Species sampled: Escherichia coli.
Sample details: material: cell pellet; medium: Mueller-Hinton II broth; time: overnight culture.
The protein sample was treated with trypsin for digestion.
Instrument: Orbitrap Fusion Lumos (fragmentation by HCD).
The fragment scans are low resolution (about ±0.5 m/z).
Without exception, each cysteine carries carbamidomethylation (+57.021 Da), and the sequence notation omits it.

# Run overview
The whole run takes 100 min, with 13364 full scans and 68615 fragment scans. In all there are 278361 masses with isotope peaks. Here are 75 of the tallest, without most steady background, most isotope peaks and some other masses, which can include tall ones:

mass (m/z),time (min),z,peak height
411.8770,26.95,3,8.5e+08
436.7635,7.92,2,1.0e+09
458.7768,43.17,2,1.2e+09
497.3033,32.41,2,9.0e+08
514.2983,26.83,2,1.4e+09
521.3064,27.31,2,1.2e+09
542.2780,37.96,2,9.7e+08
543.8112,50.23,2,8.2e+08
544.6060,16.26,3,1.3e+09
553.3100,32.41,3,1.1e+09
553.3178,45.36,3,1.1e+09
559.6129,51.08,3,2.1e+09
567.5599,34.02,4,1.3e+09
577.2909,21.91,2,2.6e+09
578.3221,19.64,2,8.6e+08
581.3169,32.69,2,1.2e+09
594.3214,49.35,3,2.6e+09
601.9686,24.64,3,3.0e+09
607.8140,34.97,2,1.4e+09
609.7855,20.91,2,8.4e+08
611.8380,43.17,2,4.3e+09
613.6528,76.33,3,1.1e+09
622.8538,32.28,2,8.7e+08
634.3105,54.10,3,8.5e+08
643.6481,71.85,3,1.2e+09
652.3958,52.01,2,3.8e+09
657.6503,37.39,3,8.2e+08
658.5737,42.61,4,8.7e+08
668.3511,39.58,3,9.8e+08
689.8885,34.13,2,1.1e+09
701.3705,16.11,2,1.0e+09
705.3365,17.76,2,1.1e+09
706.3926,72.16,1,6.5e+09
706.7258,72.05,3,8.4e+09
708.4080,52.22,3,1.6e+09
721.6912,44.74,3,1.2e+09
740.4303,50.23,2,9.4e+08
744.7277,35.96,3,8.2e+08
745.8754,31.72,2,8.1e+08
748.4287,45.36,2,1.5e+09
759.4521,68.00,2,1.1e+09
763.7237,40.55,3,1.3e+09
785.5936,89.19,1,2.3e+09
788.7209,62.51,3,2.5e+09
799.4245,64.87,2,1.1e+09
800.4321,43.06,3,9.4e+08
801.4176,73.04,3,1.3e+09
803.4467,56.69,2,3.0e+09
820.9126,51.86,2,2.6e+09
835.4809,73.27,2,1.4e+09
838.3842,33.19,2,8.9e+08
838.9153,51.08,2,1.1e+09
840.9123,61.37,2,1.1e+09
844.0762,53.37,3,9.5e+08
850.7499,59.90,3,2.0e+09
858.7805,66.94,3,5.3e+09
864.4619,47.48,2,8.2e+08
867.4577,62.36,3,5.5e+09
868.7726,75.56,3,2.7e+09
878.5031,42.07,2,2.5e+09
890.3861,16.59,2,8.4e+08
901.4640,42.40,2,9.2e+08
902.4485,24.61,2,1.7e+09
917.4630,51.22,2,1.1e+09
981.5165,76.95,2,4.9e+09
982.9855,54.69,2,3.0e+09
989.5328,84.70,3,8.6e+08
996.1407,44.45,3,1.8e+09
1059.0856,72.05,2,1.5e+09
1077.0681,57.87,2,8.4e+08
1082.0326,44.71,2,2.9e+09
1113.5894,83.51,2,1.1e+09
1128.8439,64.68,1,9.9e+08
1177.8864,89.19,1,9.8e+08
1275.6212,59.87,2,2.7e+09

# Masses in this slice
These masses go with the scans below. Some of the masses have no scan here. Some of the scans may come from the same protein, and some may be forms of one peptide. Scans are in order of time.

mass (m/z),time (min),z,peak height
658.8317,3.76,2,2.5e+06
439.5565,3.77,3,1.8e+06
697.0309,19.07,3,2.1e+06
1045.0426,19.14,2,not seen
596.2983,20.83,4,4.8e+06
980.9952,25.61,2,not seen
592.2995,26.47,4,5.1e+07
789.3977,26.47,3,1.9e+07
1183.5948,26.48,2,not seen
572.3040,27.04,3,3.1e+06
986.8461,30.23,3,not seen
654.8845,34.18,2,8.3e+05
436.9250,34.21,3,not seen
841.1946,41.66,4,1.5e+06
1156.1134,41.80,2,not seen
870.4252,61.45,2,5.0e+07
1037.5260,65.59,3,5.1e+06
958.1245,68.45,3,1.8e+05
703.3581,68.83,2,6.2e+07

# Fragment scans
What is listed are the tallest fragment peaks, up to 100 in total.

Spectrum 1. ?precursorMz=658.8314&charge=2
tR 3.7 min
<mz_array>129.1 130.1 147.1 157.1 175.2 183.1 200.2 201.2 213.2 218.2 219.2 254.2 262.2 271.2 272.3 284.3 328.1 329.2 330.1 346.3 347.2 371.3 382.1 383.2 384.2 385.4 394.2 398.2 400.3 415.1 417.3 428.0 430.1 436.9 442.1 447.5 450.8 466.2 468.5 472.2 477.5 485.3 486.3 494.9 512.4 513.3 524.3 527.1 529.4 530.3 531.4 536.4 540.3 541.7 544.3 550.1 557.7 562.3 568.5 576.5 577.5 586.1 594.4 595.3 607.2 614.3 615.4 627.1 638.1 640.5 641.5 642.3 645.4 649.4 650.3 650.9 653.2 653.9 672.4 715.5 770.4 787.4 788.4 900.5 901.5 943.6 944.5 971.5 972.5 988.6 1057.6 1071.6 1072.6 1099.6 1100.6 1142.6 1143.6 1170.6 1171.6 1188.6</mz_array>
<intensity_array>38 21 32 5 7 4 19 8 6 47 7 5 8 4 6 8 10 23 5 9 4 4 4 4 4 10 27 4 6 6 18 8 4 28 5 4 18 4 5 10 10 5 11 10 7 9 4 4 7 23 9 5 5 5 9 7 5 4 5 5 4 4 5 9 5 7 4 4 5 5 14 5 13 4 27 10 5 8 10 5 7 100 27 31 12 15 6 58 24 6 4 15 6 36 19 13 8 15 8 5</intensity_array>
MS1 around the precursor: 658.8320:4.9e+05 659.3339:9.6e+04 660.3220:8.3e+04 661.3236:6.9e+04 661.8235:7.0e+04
Assigned peaks: {"147.1": "y1 +K", "218.2": "y2 +A", "346.3": "y3 +Q", "417.3": "y4 +A", "530.3": "y5 +I", "645.4": "y6 +D", "544.3": "b5", "672.4": "b6 +Q", "787.4": "b7 +D", "394.2": "b7++", "900.5": "b8 +I", "450.8": "b8++", "971.5": "b9 +A", "486.3": "b9++", "1099.6": "b10 +Q", "1170.6": "b11 +A", "129.1": "y1-H2O", "200.2": "y2-H2O", "329.2": "y3-NH3", "400.3": "y4-NH3", "512.4": "y5-H2O", "513.3": "y5-NH3", "398.2": "b4-NH3", "770.4": "b7-NH3", "1071.6": "a10", "1142.6": "a11", "531.4": "y5 isotope", "788.4": "b7 isotope", "901.5": "b8 isotope", "972.5": "b9 isotope", "1100.6": "b10 isotope", "1171.6": "b11 isotope"}
Likeliest peptide: SGNREQDIAQAK (99%)
From: UPF0194 membrane protein YbhG (ybhG, Q8X7Y9)

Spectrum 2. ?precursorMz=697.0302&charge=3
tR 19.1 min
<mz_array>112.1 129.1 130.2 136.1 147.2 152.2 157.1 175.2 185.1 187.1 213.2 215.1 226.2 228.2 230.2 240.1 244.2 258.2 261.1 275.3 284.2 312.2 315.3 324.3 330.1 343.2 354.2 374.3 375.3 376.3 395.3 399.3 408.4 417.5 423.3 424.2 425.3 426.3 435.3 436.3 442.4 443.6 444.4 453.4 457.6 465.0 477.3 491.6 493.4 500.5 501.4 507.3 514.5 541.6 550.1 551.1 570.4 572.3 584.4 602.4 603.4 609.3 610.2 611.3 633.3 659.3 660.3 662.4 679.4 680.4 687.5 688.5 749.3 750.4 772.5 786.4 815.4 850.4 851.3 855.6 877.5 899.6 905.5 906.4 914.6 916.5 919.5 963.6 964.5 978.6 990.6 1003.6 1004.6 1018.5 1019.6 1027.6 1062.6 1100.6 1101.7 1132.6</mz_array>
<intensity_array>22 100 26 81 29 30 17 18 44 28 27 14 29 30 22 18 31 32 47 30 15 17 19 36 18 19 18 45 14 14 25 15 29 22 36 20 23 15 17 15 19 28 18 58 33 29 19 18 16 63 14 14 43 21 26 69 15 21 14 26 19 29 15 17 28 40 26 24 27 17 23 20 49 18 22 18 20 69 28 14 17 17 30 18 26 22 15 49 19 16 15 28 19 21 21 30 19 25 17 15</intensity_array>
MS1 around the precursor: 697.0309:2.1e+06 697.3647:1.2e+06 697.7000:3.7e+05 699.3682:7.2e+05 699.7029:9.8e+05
Assigned peaks: {"147.2": "y1 +K", "261.1": "y2 +N", "376.3": "y3 +D", "477.3": "y4 +T", "662.4": "y6 +GQ", "749.3": "y7 +S", "850.4": "y8 +T", "963.6": "y9 +L", "1062.6": "y10 +V", "572.3": "b5", "815.4": "b8 +GAD", "408.4": "b8++", "914.6": "b9 +V", "457.6": "b9++", "1027.6": "b10 +L", "514.5": "b10++", "129.1": "y1-H2O", "315.3": "b3 or b6++", "611.3": "b6-H2O or b12-H2O++", "750.4": "y7 isotope", "851.3": "y8 isotope", "964.5": "y9 isotope"}
Likeliest peptide: KADEKGADVLVLTSGQTDNK (99%)
From: Uncharacterized protein YahO (yahO, P75694)

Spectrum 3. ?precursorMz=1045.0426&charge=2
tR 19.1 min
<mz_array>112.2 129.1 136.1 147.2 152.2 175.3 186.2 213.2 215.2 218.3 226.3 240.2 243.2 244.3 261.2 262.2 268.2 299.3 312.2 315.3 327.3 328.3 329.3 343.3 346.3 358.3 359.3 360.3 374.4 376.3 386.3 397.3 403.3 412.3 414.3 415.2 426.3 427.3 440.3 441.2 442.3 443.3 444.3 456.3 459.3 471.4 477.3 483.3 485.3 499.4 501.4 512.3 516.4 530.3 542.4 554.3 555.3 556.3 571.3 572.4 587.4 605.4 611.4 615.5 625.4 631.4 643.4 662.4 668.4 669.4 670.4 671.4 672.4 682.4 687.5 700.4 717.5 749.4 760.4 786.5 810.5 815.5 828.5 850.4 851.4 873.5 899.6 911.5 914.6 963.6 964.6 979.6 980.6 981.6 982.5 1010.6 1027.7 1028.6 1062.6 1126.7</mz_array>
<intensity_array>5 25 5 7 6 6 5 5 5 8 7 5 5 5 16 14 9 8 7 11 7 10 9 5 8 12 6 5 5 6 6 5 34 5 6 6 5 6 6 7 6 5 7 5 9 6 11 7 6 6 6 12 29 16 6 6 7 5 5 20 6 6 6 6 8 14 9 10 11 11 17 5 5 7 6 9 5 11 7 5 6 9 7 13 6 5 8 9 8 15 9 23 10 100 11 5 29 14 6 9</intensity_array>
The same neutral mass as scan 2, in a different charge state and at about the same time. The peaks in common include that scan's y2, y3, y4, y6, y7, y8, y9 and y10.
Assigned peaks: {"147.2": "y1 +K", "261.2": "y2 +N", "376.3": "y3 +D", "477.3": "y4 +T", "605.4": "y5 +Q", "662.4": "y6 +G", "749.4": "y7 +S", "850.4": "y8 +T", "963.6": "y9 +L", "1062.6": "y10 +V", "315.3": "b3 +KAD", "444.3": "b4 +E", "572.4": "b5 +K", "700.4": "b7 +GA", "815.5": "b8 +D", "914.6": "b9 +V", "1027.7": "b10 +L", "1126.7": "b11 +V", "129.1": "y1-H2O", "243.2": "y2-H2O", "358.3": "y3-H2O", "459.3": "y4-H2O", "587.4": "y5-H2O", "426.3": "b4-H2O", "427.3": "b4-NH3", "554.3": "b5-H2O", "555.3": "b5-NH3", "611.4": "b6-H2O", "682.4": "b7-H2O", "1010.6": "b10-NH3", "672.4": "a7", "851.4": "y8 isotope", "964.6": "y9 isotope", "1028.6": "b10 isotope"}
Likeliest peptide: KADEKGADVLVLTSGQTDNK (99%)
From: Uncharacterized protein YahO (yahO, P75694)

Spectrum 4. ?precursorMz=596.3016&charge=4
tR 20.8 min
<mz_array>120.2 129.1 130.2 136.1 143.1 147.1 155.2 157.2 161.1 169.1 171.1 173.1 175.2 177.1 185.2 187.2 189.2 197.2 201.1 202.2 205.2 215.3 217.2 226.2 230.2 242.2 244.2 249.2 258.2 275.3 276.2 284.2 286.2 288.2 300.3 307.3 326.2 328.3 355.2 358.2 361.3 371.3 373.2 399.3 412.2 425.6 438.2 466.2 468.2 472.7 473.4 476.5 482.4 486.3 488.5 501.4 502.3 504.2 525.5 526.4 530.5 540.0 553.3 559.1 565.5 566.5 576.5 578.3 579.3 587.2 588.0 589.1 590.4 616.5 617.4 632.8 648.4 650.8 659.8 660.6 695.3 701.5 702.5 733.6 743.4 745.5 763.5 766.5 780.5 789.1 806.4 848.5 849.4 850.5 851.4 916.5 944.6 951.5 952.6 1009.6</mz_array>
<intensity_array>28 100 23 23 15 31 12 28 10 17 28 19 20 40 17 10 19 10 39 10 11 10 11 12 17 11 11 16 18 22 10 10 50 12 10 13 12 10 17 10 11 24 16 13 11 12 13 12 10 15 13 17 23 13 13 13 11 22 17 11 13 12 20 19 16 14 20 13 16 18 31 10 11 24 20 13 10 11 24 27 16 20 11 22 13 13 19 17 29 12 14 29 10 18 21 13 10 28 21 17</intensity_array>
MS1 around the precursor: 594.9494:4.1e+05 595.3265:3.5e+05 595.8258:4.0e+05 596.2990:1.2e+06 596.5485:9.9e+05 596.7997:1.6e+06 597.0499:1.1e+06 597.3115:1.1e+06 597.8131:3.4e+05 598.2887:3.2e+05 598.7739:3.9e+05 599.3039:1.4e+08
Assigned peaks: {"147.1": "y1 +K", "275.3": "y2 +K", "501.4": "y4 +LI", "745.5": "y6 +ED", "944.6": "y8 +AK", "733.6": "y13++", "171.1": "b2 +IG", "286.2": "b3 +D", "399.3": "b4 +I", "486.3": "b5 +S", "576.5": "b11++", "129.1": "y1-H2O", "616.5": "y5 or y11++"}
Likeliest peptide: IGDISTSNEM(+15.99)STADAKEDLIKK (90%)
From: Uncharacterized protein YahO (yahO, P75694)

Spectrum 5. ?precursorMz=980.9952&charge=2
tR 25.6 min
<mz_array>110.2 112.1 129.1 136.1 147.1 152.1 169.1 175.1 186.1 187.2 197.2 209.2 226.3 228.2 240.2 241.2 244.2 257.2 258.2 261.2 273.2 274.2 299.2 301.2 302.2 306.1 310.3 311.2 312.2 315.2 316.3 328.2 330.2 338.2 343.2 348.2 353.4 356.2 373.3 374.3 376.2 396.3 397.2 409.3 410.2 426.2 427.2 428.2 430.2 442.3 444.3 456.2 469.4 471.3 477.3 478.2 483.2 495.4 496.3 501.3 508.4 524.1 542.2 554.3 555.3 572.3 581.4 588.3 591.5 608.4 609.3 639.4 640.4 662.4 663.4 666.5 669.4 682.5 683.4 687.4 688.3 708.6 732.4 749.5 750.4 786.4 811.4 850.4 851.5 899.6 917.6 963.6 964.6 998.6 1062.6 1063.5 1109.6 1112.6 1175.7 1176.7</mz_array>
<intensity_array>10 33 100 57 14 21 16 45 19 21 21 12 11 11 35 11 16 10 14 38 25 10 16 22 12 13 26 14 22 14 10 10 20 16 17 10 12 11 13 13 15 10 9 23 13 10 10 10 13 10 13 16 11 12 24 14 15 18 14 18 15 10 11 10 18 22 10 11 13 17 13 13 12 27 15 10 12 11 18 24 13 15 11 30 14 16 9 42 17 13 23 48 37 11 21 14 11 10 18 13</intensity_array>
Relative to scan 2, this peptide measures about 128.09 Da lighter. The peaks in common include scan 2's y2, y3, y4, y6, y7, y8, y9 and y10. Moved by the same mass: that scan's b5 to 444.3 (b4 here), b8 to 687.4 (b7 here), b9 to 786.4 (b8 here), b10 to 899.6 (b9 here).
Assigned peaks: {"147.1": "y1 +K", "261.2": "y2 +N", "376.2": "y3 +D", "477.3": "y4 +T", "662.4": "y6 +GQ", "749.5": "y7 +S", "850.4": "y8 +T", "963.6": "y9 +L", "1062.6": "y10 +V", "1175.7": "y11 +L", "187.2": "b2 +AD", "444.3": "b4 +EK", "501.3": "b5 +G", "572.3": "b6 +A", "687.4": "b7 +D", "786.4": "b8 +V", "899.6": "b9 +L", "998.6": "b10 +V", "129.1": "y1-H2O", "732.4": "y7-NH3", "169.1": "b2-H2O", "426.2": "b4-H2O", "427.2": "b4-NH3", "483.2": "b5-H2O", "554.3": "b6-H2O", "555.3": "b6-NH3", "669.4": "b7-H2O", "588.3": "y5-NH3 or y11++", "663.4": "y6 isotope", "688.3": "b7 isotope", "750.4": "y7 isotope", "851.5": "y8 isotope", "964.6": "y9 isotope", "1063.5": "y10 isotope", "1176.7": "y11 isotope"}
Likeliest peptide: ADEKGADVLVLTSGQTDNK (99%)
From: Uncharacterized protein YahO (yahO, P75694)

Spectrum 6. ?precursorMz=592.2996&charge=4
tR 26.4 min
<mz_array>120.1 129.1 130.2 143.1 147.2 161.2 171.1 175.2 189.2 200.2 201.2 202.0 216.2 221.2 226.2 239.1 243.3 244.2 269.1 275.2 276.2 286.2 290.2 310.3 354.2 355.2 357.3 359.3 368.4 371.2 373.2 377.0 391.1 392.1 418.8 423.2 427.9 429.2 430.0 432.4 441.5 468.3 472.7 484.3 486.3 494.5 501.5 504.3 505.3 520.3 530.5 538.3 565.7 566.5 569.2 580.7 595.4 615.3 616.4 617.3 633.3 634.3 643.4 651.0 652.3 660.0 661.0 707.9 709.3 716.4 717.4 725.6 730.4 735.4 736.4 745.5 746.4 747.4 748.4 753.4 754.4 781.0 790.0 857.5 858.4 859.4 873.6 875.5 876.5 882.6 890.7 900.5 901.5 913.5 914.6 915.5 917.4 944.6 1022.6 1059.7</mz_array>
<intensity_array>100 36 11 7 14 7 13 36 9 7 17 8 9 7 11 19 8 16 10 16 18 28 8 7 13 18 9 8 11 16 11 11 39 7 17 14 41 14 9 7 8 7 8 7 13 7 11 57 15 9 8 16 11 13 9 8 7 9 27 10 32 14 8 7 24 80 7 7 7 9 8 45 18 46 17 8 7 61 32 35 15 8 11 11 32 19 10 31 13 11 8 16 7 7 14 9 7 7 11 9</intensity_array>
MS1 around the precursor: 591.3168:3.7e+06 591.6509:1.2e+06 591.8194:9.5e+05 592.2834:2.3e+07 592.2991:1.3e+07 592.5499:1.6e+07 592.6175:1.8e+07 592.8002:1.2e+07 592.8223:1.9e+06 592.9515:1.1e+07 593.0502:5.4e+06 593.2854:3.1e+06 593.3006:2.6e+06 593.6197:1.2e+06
Relative to scan 4, the neutral mass is about 16.01 Da lighter. Shared peaks include scan 4's b2, b3, b5, y1, y2, y4, y6 and y8. Moved by the same mass, divided by the ion's charge: scan 4's y13++ to 725.6.
Assigned peaks: {"147.2": "y1 +K", "275.2": "y2 +K", "501.5": "y4 +LI", "745.5": "y6 +ED", "873.6": "y7 +K", "944.6": "y8 +A", "1059.7": "y9 +D", "530.5": "y9++", "660.0": "y12++ +STA", "725.6": "y13++ +M", "790.0": "y14++ +E", "890.7": "y16++ +SN", "171.1": "b2 +IG", "286.2": "b3 +D", "486.3": "b5 +IS", "917.4": "b9", "747.4": "b15++", "129.1": "y1-H2O", "781.0": "y14-H2O++", "468.3": "b5-H2O", "569.2": "b6-H2O", "900.5": "b9-NH3", "143.1": "a2", "371.2": "y3-NH3 or a4", "616.4": "y5 or y11++", "901.5": "b9-NH3 isotope"}
Likeliest peptide: IGDISTSNEMSTADAKEDLIKK (99%)
From: Uncharacterized protein YahO (yahO, P75694)

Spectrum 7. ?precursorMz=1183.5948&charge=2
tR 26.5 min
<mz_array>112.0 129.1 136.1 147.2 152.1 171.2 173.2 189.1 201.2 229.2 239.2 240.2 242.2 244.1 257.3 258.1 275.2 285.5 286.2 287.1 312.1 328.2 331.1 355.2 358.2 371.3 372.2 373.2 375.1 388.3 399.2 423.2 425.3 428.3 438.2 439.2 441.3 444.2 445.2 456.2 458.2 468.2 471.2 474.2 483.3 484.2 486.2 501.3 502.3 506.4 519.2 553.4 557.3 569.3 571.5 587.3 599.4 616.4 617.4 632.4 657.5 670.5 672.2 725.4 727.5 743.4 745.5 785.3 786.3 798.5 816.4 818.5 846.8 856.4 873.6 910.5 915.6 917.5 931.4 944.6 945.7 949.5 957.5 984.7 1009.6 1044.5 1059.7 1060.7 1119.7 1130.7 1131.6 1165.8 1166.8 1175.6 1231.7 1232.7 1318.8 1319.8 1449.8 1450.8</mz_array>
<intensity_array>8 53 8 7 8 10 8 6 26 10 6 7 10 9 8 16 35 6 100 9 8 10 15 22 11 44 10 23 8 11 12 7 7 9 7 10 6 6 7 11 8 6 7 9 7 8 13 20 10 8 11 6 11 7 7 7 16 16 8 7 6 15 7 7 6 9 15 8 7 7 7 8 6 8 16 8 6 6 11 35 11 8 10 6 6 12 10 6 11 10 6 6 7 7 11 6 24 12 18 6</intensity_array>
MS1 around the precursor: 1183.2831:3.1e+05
Same neutral mass as scan 6, in a different charge state and at about the same time. Shared peaks include scan 6's y1, y2, y4, y6, y7, y8, y9 and y13++.
Assigned peaks: {"147.2": "y1 +K", "275.2": "y2 +K", "388.3": "y3 +I", "501.3": "y4 +L", "616.4": "y5 +D", "745.5": "y6 +E", "873.6": "y7 +K", "944.6": "y8 +A", "1059.7": "y9 +D", "1130.7": "y10 +A", "1231.7": "y11 +T", "1318.8": "y12 +S", "1449.8": "y13 +M", "725.4": "y13++", "984.7": "y18++", "171.2": "b2 +IG", "286.2": "b3 +D", "399.2": "b4 +I", "486.2": "b5 +S", "587.3": "b6 +T", "917.5": "b9 +SNE", "129.1": "y1-H2O", "257.3": "y2-H2O", "483.3": "y4-H2O", "599.4": "y5-NH3", "727.5": "y6-H2O", "856.4": "y7-NH3", "468.2": "b5-H2O", "569.3": "b6-H2O", "258.1": "a3", "458.2": "a5", "371.3": "a4 or y3-NH3", "617.4": "y5 isotope", "945.7": "y8 isotope", "1060.7": "y9 isotope", "1131.6": "y10 isotope", "1232.7": "y11 isotope", "1319.8": "y12 isotope", "1450.8": "y13 isotope"}
Likeliest peptide: IGDISTSNEMSTADAKEDLIKK (99%)
From: Uncharacterized protein YahO (yahO, P75694)

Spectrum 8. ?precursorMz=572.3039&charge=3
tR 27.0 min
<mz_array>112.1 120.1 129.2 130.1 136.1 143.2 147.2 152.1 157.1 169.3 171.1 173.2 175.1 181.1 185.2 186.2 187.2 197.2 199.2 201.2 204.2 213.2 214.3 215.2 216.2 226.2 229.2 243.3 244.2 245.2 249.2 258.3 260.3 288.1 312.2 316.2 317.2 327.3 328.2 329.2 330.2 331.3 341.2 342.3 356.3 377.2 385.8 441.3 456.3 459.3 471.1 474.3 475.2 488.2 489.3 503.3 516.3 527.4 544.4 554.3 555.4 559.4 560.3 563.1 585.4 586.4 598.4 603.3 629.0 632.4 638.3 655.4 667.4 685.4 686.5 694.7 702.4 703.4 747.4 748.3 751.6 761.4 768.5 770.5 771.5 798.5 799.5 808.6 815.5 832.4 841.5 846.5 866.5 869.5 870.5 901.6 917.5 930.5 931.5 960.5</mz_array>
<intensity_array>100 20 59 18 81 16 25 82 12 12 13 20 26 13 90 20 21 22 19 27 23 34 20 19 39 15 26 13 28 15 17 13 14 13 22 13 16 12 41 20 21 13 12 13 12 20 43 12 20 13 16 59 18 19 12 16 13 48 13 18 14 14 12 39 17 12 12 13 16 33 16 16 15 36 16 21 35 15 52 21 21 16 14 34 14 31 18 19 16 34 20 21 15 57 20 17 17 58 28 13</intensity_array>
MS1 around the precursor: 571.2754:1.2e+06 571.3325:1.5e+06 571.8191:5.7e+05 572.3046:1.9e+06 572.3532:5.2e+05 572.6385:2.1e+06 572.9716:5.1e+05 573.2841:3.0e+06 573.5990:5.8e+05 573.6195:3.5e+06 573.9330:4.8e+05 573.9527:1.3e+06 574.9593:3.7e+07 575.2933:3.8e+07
Assigned peaks: {"147.2": "y1 +K", "260.3": "y2 +I", "331.3": "y3 +A", "503.3": "y5 +GD", "632.4": "y6 +E", "747.4": "y7 +D", "846.5": "y8 +V", "917.5": "y9 +A", "459.3": "y9++", "559.4": "y11++ +SL", "751.6": "y14++ +RVE", "808.6": "y16++ +GG", "157.1": "b2 +VG", "598.4": "b6", "685.4": "b7 +S", "798.5": "b8 +L", "869.5": "b9 +A", "667.4": "b7-H2O", "129.2": "a2 or y1-H2O", "686.5": "b7 isotope", "748.3": "y7 isotope", "799.5": "b8 isotope", "870.5": "b9 isotope"}
Likeliest peptide: VGGRVESLAVDEGDAIK (99%)
From: UPF0194 membrane protein YbhG (ybhG, Q8X7Y9)

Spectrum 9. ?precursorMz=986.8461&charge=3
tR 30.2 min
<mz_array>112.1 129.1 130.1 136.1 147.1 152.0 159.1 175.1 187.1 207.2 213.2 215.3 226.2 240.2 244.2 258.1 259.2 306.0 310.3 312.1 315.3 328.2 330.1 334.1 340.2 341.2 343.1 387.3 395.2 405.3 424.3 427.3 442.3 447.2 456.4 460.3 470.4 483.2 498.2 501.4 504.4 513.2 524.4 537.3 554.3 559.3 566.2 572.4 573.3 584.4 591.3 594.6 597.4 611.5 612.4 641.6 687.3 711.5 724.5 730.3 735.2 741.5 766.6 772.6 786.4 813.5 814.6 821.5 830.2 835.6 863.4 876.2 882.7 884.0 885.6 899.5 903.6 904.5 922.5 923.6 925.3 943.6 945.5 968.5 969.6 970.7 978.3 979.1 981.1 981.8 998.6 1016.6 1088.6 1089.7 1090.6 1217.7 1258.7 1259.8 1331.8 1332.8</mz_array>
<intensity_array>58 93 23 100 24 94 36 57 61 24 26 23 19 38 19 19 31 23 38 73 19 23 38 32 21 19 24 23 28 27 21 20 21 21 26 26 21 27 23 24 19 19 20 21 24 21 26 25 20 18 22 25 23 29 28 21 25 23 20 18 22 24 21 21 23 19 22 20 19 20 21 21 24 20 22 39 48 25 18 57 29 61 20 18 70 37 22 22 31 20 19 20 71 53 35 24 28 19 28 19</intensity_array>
Relative to scan 5, this peptide measures about 997.54 Da heavier. Shared peaks include that scan's b2, b5, b6, b7, b8, b9, b10 and y1. Moved by the same mass: scan 5's y2 to 1258.7 (y11 here).
Assigned peaks: {"147.1": "y1 +K", "310.3": "y2 +Y", "537.3": "y4 +NI", "766.6": "y7 +GTA", "903.6": "y8 +H", "1016.6": "y9 +I", "1258.7": "y11 +NK", "187.1": "b2 +AD", "501.4": "b5 +EKG", "572.4": "b6 +A", "687.3": "b7 +D", "786.4": "b8 +V", "899.5": "b9 +L", "998.6": "b10 +V", "129.1": "y1-H2O", "405.3": "y3-H2O", "591.3": "y5-NH3", "427.3": "b4-NH3", "159.1": "a2", "554.3": "b6-H2O or y15+++", "136.1": "imm Y", "904.5": "y8 isotope", "1259.8": "y11 isotope"}
Likeliest peptide: ADEKGADVLVLTSGQTDNKIHGTANIYK (99%)
From: Uncharacterized protein YahO (yahO, P75694)

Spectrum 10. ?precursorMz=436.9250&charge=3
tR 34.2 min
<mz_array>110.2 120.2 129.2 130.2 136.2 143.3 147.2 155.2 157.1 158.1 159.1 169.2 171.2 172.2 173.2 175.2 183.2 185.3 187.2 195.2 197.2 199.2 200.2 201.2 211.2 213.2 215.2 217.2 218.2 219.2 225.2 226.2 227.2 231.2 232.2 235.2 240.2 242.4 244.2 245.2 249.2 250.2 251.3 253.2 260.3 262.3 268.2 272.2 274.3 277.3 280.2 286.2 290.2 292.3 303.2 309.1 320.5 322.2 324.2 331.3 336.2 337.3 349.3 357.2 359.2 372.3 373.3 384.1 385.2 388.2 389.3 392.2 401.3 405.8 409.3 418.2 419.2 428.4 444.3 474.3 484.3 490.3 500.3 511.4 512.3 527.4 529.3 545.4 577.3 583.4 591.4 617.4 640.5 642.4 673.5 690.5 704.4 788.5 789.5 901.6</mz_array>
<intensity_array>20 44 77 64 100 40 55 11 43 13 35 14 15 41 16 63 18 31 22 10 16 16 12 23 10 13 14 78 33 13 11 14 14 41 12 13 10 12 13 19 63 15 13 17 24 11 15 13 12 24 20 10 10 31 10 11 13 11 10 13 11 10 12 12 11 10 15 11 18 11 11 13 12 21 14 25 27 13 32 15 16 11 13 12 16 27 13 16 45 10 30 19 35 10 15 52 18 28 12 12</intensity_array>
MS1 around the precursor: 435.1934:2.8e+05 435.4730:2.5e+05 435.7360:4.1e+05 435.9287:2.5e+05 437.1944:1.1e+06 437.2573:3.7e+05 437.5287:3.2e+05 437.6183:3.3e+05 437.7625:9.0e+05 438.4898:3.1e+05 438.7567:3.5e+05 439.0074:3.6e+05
Assigned peaks: {"147.2": "y1 +K", "260.3": "y2 +L", "373.3": "y3 +I", "474.3": "y4 +T", "545.4": "y5 +A", "673.5": "y6 +K", "788.5": "y7 +D", "901.6": "y8 +I", "245.2": "b2 +ML", "418.2": "b7++", "129.2": "y1-H2O", "217.2": "a2", "136.2": "imm Y", "789.5": "y7 isotope"}
Likeliest peptide: MLYIDKATILK (99%)
From: Protein HdeD (hdeD, P0AET6)

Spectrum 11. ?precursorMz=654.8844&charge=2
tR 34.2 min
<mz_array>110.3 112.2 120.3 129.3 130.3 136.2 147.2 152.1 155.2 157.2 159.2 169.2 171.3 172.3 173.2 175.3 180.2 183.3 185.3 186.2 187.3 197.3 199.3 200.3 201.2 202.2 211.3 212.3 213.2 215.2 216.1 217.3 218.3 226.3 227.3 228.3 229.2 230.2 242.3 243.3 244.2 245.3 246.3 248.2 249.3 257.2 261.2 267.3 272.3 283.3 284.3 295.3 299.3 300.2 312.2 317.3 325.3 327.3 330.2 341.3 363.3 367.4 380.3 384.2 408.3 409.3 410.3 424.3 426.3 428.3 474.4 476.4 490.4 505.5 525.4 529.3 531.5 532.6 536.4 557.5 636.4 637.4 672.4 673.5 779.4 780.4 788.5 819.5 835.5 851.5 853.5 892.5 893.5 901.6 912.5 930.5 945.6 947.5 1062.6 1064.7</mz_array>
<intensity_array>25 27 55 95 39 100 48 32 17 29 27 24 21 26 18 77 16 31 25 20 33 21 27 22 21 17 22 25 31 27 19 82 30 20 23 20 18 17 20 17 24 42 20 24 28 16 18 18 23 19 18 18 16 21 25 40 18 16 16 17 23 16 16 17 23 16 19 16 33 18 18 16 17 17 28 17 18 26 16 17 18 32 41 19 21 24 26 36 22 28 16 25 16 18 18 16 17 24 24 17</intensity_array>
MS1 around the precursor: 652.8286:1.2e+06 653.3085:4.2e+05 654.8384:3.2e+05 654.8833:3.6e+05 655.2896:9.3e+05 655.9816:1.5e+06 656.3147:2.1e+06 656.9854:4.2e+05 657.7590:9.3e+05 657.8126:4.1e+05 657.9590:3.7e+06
The same neutral mass as scan 10, in a different charge state and at about the same time. Shared peaks include scan 10's b2, y1, y4, y7 and y8.
Assigned peaks: {"147.2": "y1 +K", "474.4": "y4 +TIL", "788.5": "y7 +DKA", "901.6": "y8 +I", "1064.7": "y9 +Y", "245.3": "b2 +ML", "408.3": "b3 +Y", "636.4": "b5 +ID", "835.5": "b7 +KA", "242.3": "y2-H2O", "217.3": "a2", "380.3": "a3", "136.2": "imm Y"}
Likeliest peptide: MLYIDKATILK (99%)
From: Protein HdeD (hdeD, P0AET6)

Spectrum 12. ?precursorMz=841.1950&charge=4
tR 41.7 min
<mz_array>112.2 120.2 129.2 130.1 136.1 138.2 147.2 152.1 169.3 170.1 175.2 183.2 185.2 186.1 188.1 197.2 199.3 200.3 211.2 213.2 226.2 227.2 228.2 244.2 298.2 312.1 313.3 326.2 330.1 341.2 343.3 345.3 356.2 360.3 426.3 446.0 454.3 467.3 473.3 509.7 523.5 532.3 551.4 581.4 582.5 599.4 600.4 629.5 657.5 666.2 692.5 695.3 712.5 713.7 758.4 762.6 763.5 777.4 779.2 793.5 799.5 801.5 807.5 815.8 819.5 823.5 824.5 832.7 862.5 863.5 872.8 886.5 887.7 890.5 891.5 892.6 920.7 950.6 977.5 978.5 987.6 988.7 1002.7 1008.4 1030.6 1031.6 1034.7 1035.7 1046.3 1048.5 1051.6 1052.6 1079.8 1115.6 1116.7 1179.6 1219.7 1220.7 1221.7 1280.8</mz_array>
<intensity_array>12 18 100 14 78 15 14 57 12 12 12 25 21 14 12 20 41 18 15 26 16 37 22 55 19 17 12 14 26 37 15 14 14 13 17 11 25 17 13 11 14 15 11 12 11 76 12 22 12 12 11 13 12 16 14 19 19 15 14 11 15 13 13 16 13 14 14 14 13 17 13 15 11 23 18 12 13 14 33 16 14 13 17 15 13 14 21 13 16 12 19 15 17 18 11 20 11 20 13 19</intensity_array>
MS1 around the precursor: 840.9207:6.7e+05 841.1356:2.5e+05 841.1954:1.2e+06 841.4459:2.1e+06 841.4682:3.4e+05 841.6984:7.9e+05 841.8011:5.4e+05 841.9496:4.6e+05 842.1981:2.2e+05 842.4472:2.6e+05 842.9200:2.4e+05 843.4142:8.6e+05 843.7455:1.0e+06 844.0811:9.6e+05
Assigned peaks: {"147.2": "y1 +K", "244.2": "y2 +P", "345.3": "y3 +T", "692.5": "y6 +AEF", "793.5": "y7 +T", "977.5": "y9 +SP", "1280.8": "y12 +GFV", "341.2": "b3 +KVL", "129.2": "y1-H2O", "226.2": "y2-H2O", "211.2": "b2-NH3", "599.4": "b5-H2O", "862.5": "a8", "446.0": "b8++ or y8++", "890.5": "y8 or b8", "120.2": "imm F", "136.1": "imm Y", "600.4": "b5-H2O isotope", "978.5": "y9 isotope"}
Likeliest peptide: KVLLYTDGRPDKPYHGQIGFVSPTAEFTPK (99%)
From: UPF0194 membrane protein YbhG (ybhG, Q8X7Y9)

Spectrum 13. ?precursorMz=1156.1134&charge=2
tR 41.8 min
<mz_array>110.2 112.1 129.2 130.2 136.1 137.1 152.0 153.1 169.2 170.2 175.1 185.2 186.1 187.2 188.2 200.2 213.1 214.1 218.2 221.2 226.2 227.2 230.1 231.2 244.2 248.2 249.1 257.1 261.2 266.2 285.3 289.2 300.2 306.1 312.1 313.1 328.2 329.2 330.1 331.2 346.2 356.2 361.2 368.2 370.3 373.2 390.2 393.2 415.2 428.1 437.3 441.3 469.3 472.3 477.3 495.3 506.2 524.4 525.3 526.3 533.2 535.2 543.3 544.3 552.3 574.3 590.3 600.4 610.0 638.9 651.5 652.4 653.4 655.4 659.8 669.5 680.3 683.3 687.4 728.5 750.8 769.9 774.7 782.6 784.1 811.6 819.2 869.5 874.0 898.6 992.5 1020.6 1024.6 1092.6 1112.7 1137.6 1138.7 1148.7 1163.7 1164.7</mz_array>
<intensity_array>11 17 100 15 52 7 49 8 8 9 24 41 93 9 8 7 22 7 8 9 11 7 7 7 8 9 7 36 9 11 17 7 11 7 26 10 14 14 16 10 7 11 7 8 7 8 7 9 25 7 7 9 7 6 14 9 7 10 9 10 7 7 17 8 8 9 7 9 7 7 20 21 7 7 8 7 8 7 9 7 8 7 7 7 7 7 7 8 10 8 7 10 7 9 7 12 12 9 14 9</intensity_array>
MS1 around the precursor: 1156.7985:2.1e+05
Assigned peaks: {"218.2": "y2 +AK", "346.2": "y3 +Q", "477.3": "y4 +M", "590.3": "y5 +L", "774.7": "y7 +IA", "1163.7": "y10 +PYE", "129.2": "b2 +AG", "257.1": "b3 +Q", "356.2": "b4 +V", "469.3": "b5 +L", "526.3": "b6 +G", "655.4": "b7 +E", "1020.6": "b10 +LDH", "1148.7": "b11 +K", "200.2": "y2-H2O", "441.3": "a5", "328.2": "a4 or y3-H2O", "110.2": "imm H", "136.1": "imm Y", "1164.7": "y10 isotope"}
Likeliest peptide: AGQVLGELDHKPYEIALMQAK (99%)
From: UPF0194 membrane protein YbhG (ybhG, Q8X7Y9)

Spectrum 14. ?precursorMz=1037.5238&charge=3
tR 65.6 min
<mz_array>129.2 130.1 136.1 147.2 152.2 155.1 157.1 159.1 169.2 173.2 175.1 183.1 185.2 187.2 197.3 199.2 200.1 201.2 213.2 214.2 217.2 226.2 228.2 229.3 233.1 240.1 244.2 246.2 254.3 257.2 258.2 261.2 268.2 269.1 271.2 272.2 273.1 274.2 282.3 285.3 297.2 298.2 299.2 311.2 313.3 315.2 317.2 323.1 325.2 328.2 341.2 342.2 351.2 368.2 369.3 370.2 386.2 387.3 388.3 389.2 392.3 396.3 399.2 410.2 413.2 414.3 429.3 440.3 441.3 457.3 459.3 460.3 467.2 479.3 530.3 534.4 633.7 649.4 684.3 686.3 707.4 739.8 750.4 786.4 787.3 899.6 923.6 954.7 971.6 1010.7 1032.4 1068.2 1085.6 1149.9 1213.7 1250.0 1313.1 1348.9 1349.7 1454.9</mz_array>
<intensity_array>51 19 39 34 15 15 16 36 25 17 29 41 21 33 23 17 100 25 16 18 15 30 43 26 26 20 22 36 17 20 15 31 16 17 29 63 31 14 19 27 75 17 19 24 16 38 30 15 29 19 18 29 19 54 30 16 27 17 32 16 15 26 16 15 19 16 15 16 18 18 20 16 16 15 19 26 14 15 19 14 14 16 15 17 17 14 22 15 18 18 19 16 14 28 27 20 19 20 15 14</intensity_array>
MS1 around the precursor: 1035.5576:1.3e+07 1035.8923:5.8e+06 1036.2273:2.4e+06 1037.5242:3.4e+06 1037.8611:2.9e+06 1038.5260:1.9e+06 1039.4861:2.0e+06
Assigned peaks: {"147.2": "y1 +K", "246.2": "y2 +V", "317.2": "y3 +A", "159.1": "y3++", "388.3": "y4 +A", "459.3": "y5 +A", "530.3": "y6 +A", "971.6": "y10", "1010.7": "y19++", "1068.2": "y20++ +D", "1149.9": "y21++ +Y", "1213.7": "y22++ +Q", "1313.1": "y24++ +QA", "1348.9": "y25++ +A", "228.2": "b3 +AGV", "315.2": "b4 +S", "684.3": "b8", "299.2": "y3-H2O", "441.3": "y5-H2O", "297.2": "b4-H2O", "396.3": "b5-H2O", "200.1": "a3", "457.3": "a6", "129.2": "b2 or y1-H2O", "136.1": "imm Y"}
Likeliest peptide: AGVSVAQAQYDLMLAGYRDEEIAQAAAAVK picked at isotope +1 (80%)
From: UPF0194 membrane protein YbhG (ybhG, Q8X7Y9), if the peptide is right

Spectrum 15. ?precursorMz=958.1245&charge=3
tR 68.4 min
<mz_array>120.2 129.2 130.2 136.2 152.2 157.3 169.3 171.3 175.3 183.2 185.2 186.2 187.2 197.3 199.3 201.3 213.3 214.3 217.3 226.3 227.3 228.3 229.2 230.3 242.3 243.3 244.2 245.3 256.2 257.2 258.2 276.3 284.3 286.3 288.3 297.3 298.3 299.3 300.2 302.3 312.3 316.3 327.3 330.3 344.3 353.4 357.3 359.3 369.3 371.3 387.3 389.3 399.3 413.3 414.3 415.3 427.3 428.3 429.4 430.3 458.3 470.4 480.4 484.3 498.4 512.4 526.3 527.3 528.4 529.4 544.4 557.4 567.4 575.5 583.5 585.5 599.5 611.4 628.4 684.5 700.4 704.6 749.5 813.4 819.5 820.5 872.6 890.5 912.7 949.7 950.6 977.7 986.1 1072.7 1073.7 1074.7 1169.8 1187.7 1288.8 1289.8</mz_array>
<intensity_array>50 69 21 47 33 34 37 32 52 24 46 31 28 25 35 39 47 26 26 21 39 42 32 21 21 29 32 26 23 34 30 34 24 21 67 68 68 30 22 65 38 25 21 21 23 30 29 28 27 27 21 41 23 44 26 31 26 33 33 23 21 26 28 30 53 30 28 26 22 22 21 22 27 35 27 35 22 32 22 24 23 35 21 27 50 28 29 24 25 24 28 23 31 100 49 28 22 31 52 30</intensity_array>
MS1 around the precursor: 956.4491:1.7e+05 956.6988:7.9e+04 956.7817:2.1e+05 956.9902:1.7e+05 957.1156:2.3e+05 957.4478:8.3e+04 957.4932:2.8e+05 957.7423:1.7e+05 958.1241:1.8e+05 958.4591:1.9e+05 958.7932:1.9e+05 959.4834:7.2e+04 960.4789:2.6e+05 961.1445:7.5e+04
Assigned peaks: nothing assigned
Likeliest peptide: no reliable match

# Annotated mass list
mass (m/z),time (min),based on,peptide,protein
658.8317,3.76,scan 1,SGNREQDIAQAK,ybhG
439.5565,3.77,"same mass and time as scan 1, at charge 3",SGNREQDIAQAK,ybhG
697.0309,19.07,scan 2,KADEKGADVLVLTSGQTDNK,yahO
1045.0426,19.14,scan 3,KADEKGADVLVLTSGQTDNK,yahO
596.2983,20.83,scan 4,IGDISTSNEM(+15.99)STADAKEDLIKK,yahO
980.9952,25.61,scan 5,ADEKGADVLVLTSGQTDNK,yahO
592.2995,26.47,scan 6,IGDISTSNEMSTADAKEDLIKK,yahO
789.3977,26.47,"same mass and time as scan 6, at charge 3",IGDISTSNEMSTADAKEDLIKK,yahO
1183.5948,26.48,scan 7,IGDISTSNEMSTADAKEDLIKK,yahO
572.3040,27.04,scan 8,VGGRVESLAVDEGDAIK,ybhG
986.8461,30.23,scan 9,ADEKGADVLVLTSGQTDNKIHGTANIYK,yahO
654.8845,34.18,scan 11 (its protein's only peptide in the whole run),MLYIDKATILK,hdeD (rests on one peptide)
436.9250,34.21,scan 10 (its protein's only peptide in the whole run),MLYIDKATILK,hdeD (rests on one peptide)
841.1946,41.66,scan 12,KVLLYTDGRPDKPYHGQIGFVSPTAEFTPK,ybhG
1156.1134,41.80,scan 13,AGQVLGELDHKPYEIALMQAK,ybhG
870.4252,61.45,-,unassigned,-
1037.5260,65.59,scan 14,AGVSVAQAQYDLMLAGYRDEEIAQAAAAVK picked at isotope +1 (uncertain),"ybhG, if the peptide is right"
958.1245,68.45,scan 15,unassigned,-
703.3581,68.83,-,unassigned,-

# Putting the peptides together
- Scans 1, 8, 12 and 13: 4 peptides of UPF0194 membrane protein YbhG (ybhG, Q8X7Y9). These scans cover residues 51-88, 174-185 and 260-289 of its 332 residues. Scan 14 may belong here too.
- Scans 2, 3, 4, 5, 6, 7 and 9: 4 peptides of Uncharacterized protein YahO (yahO, P75694). These scans cover residues 40-89 of its 91 residues.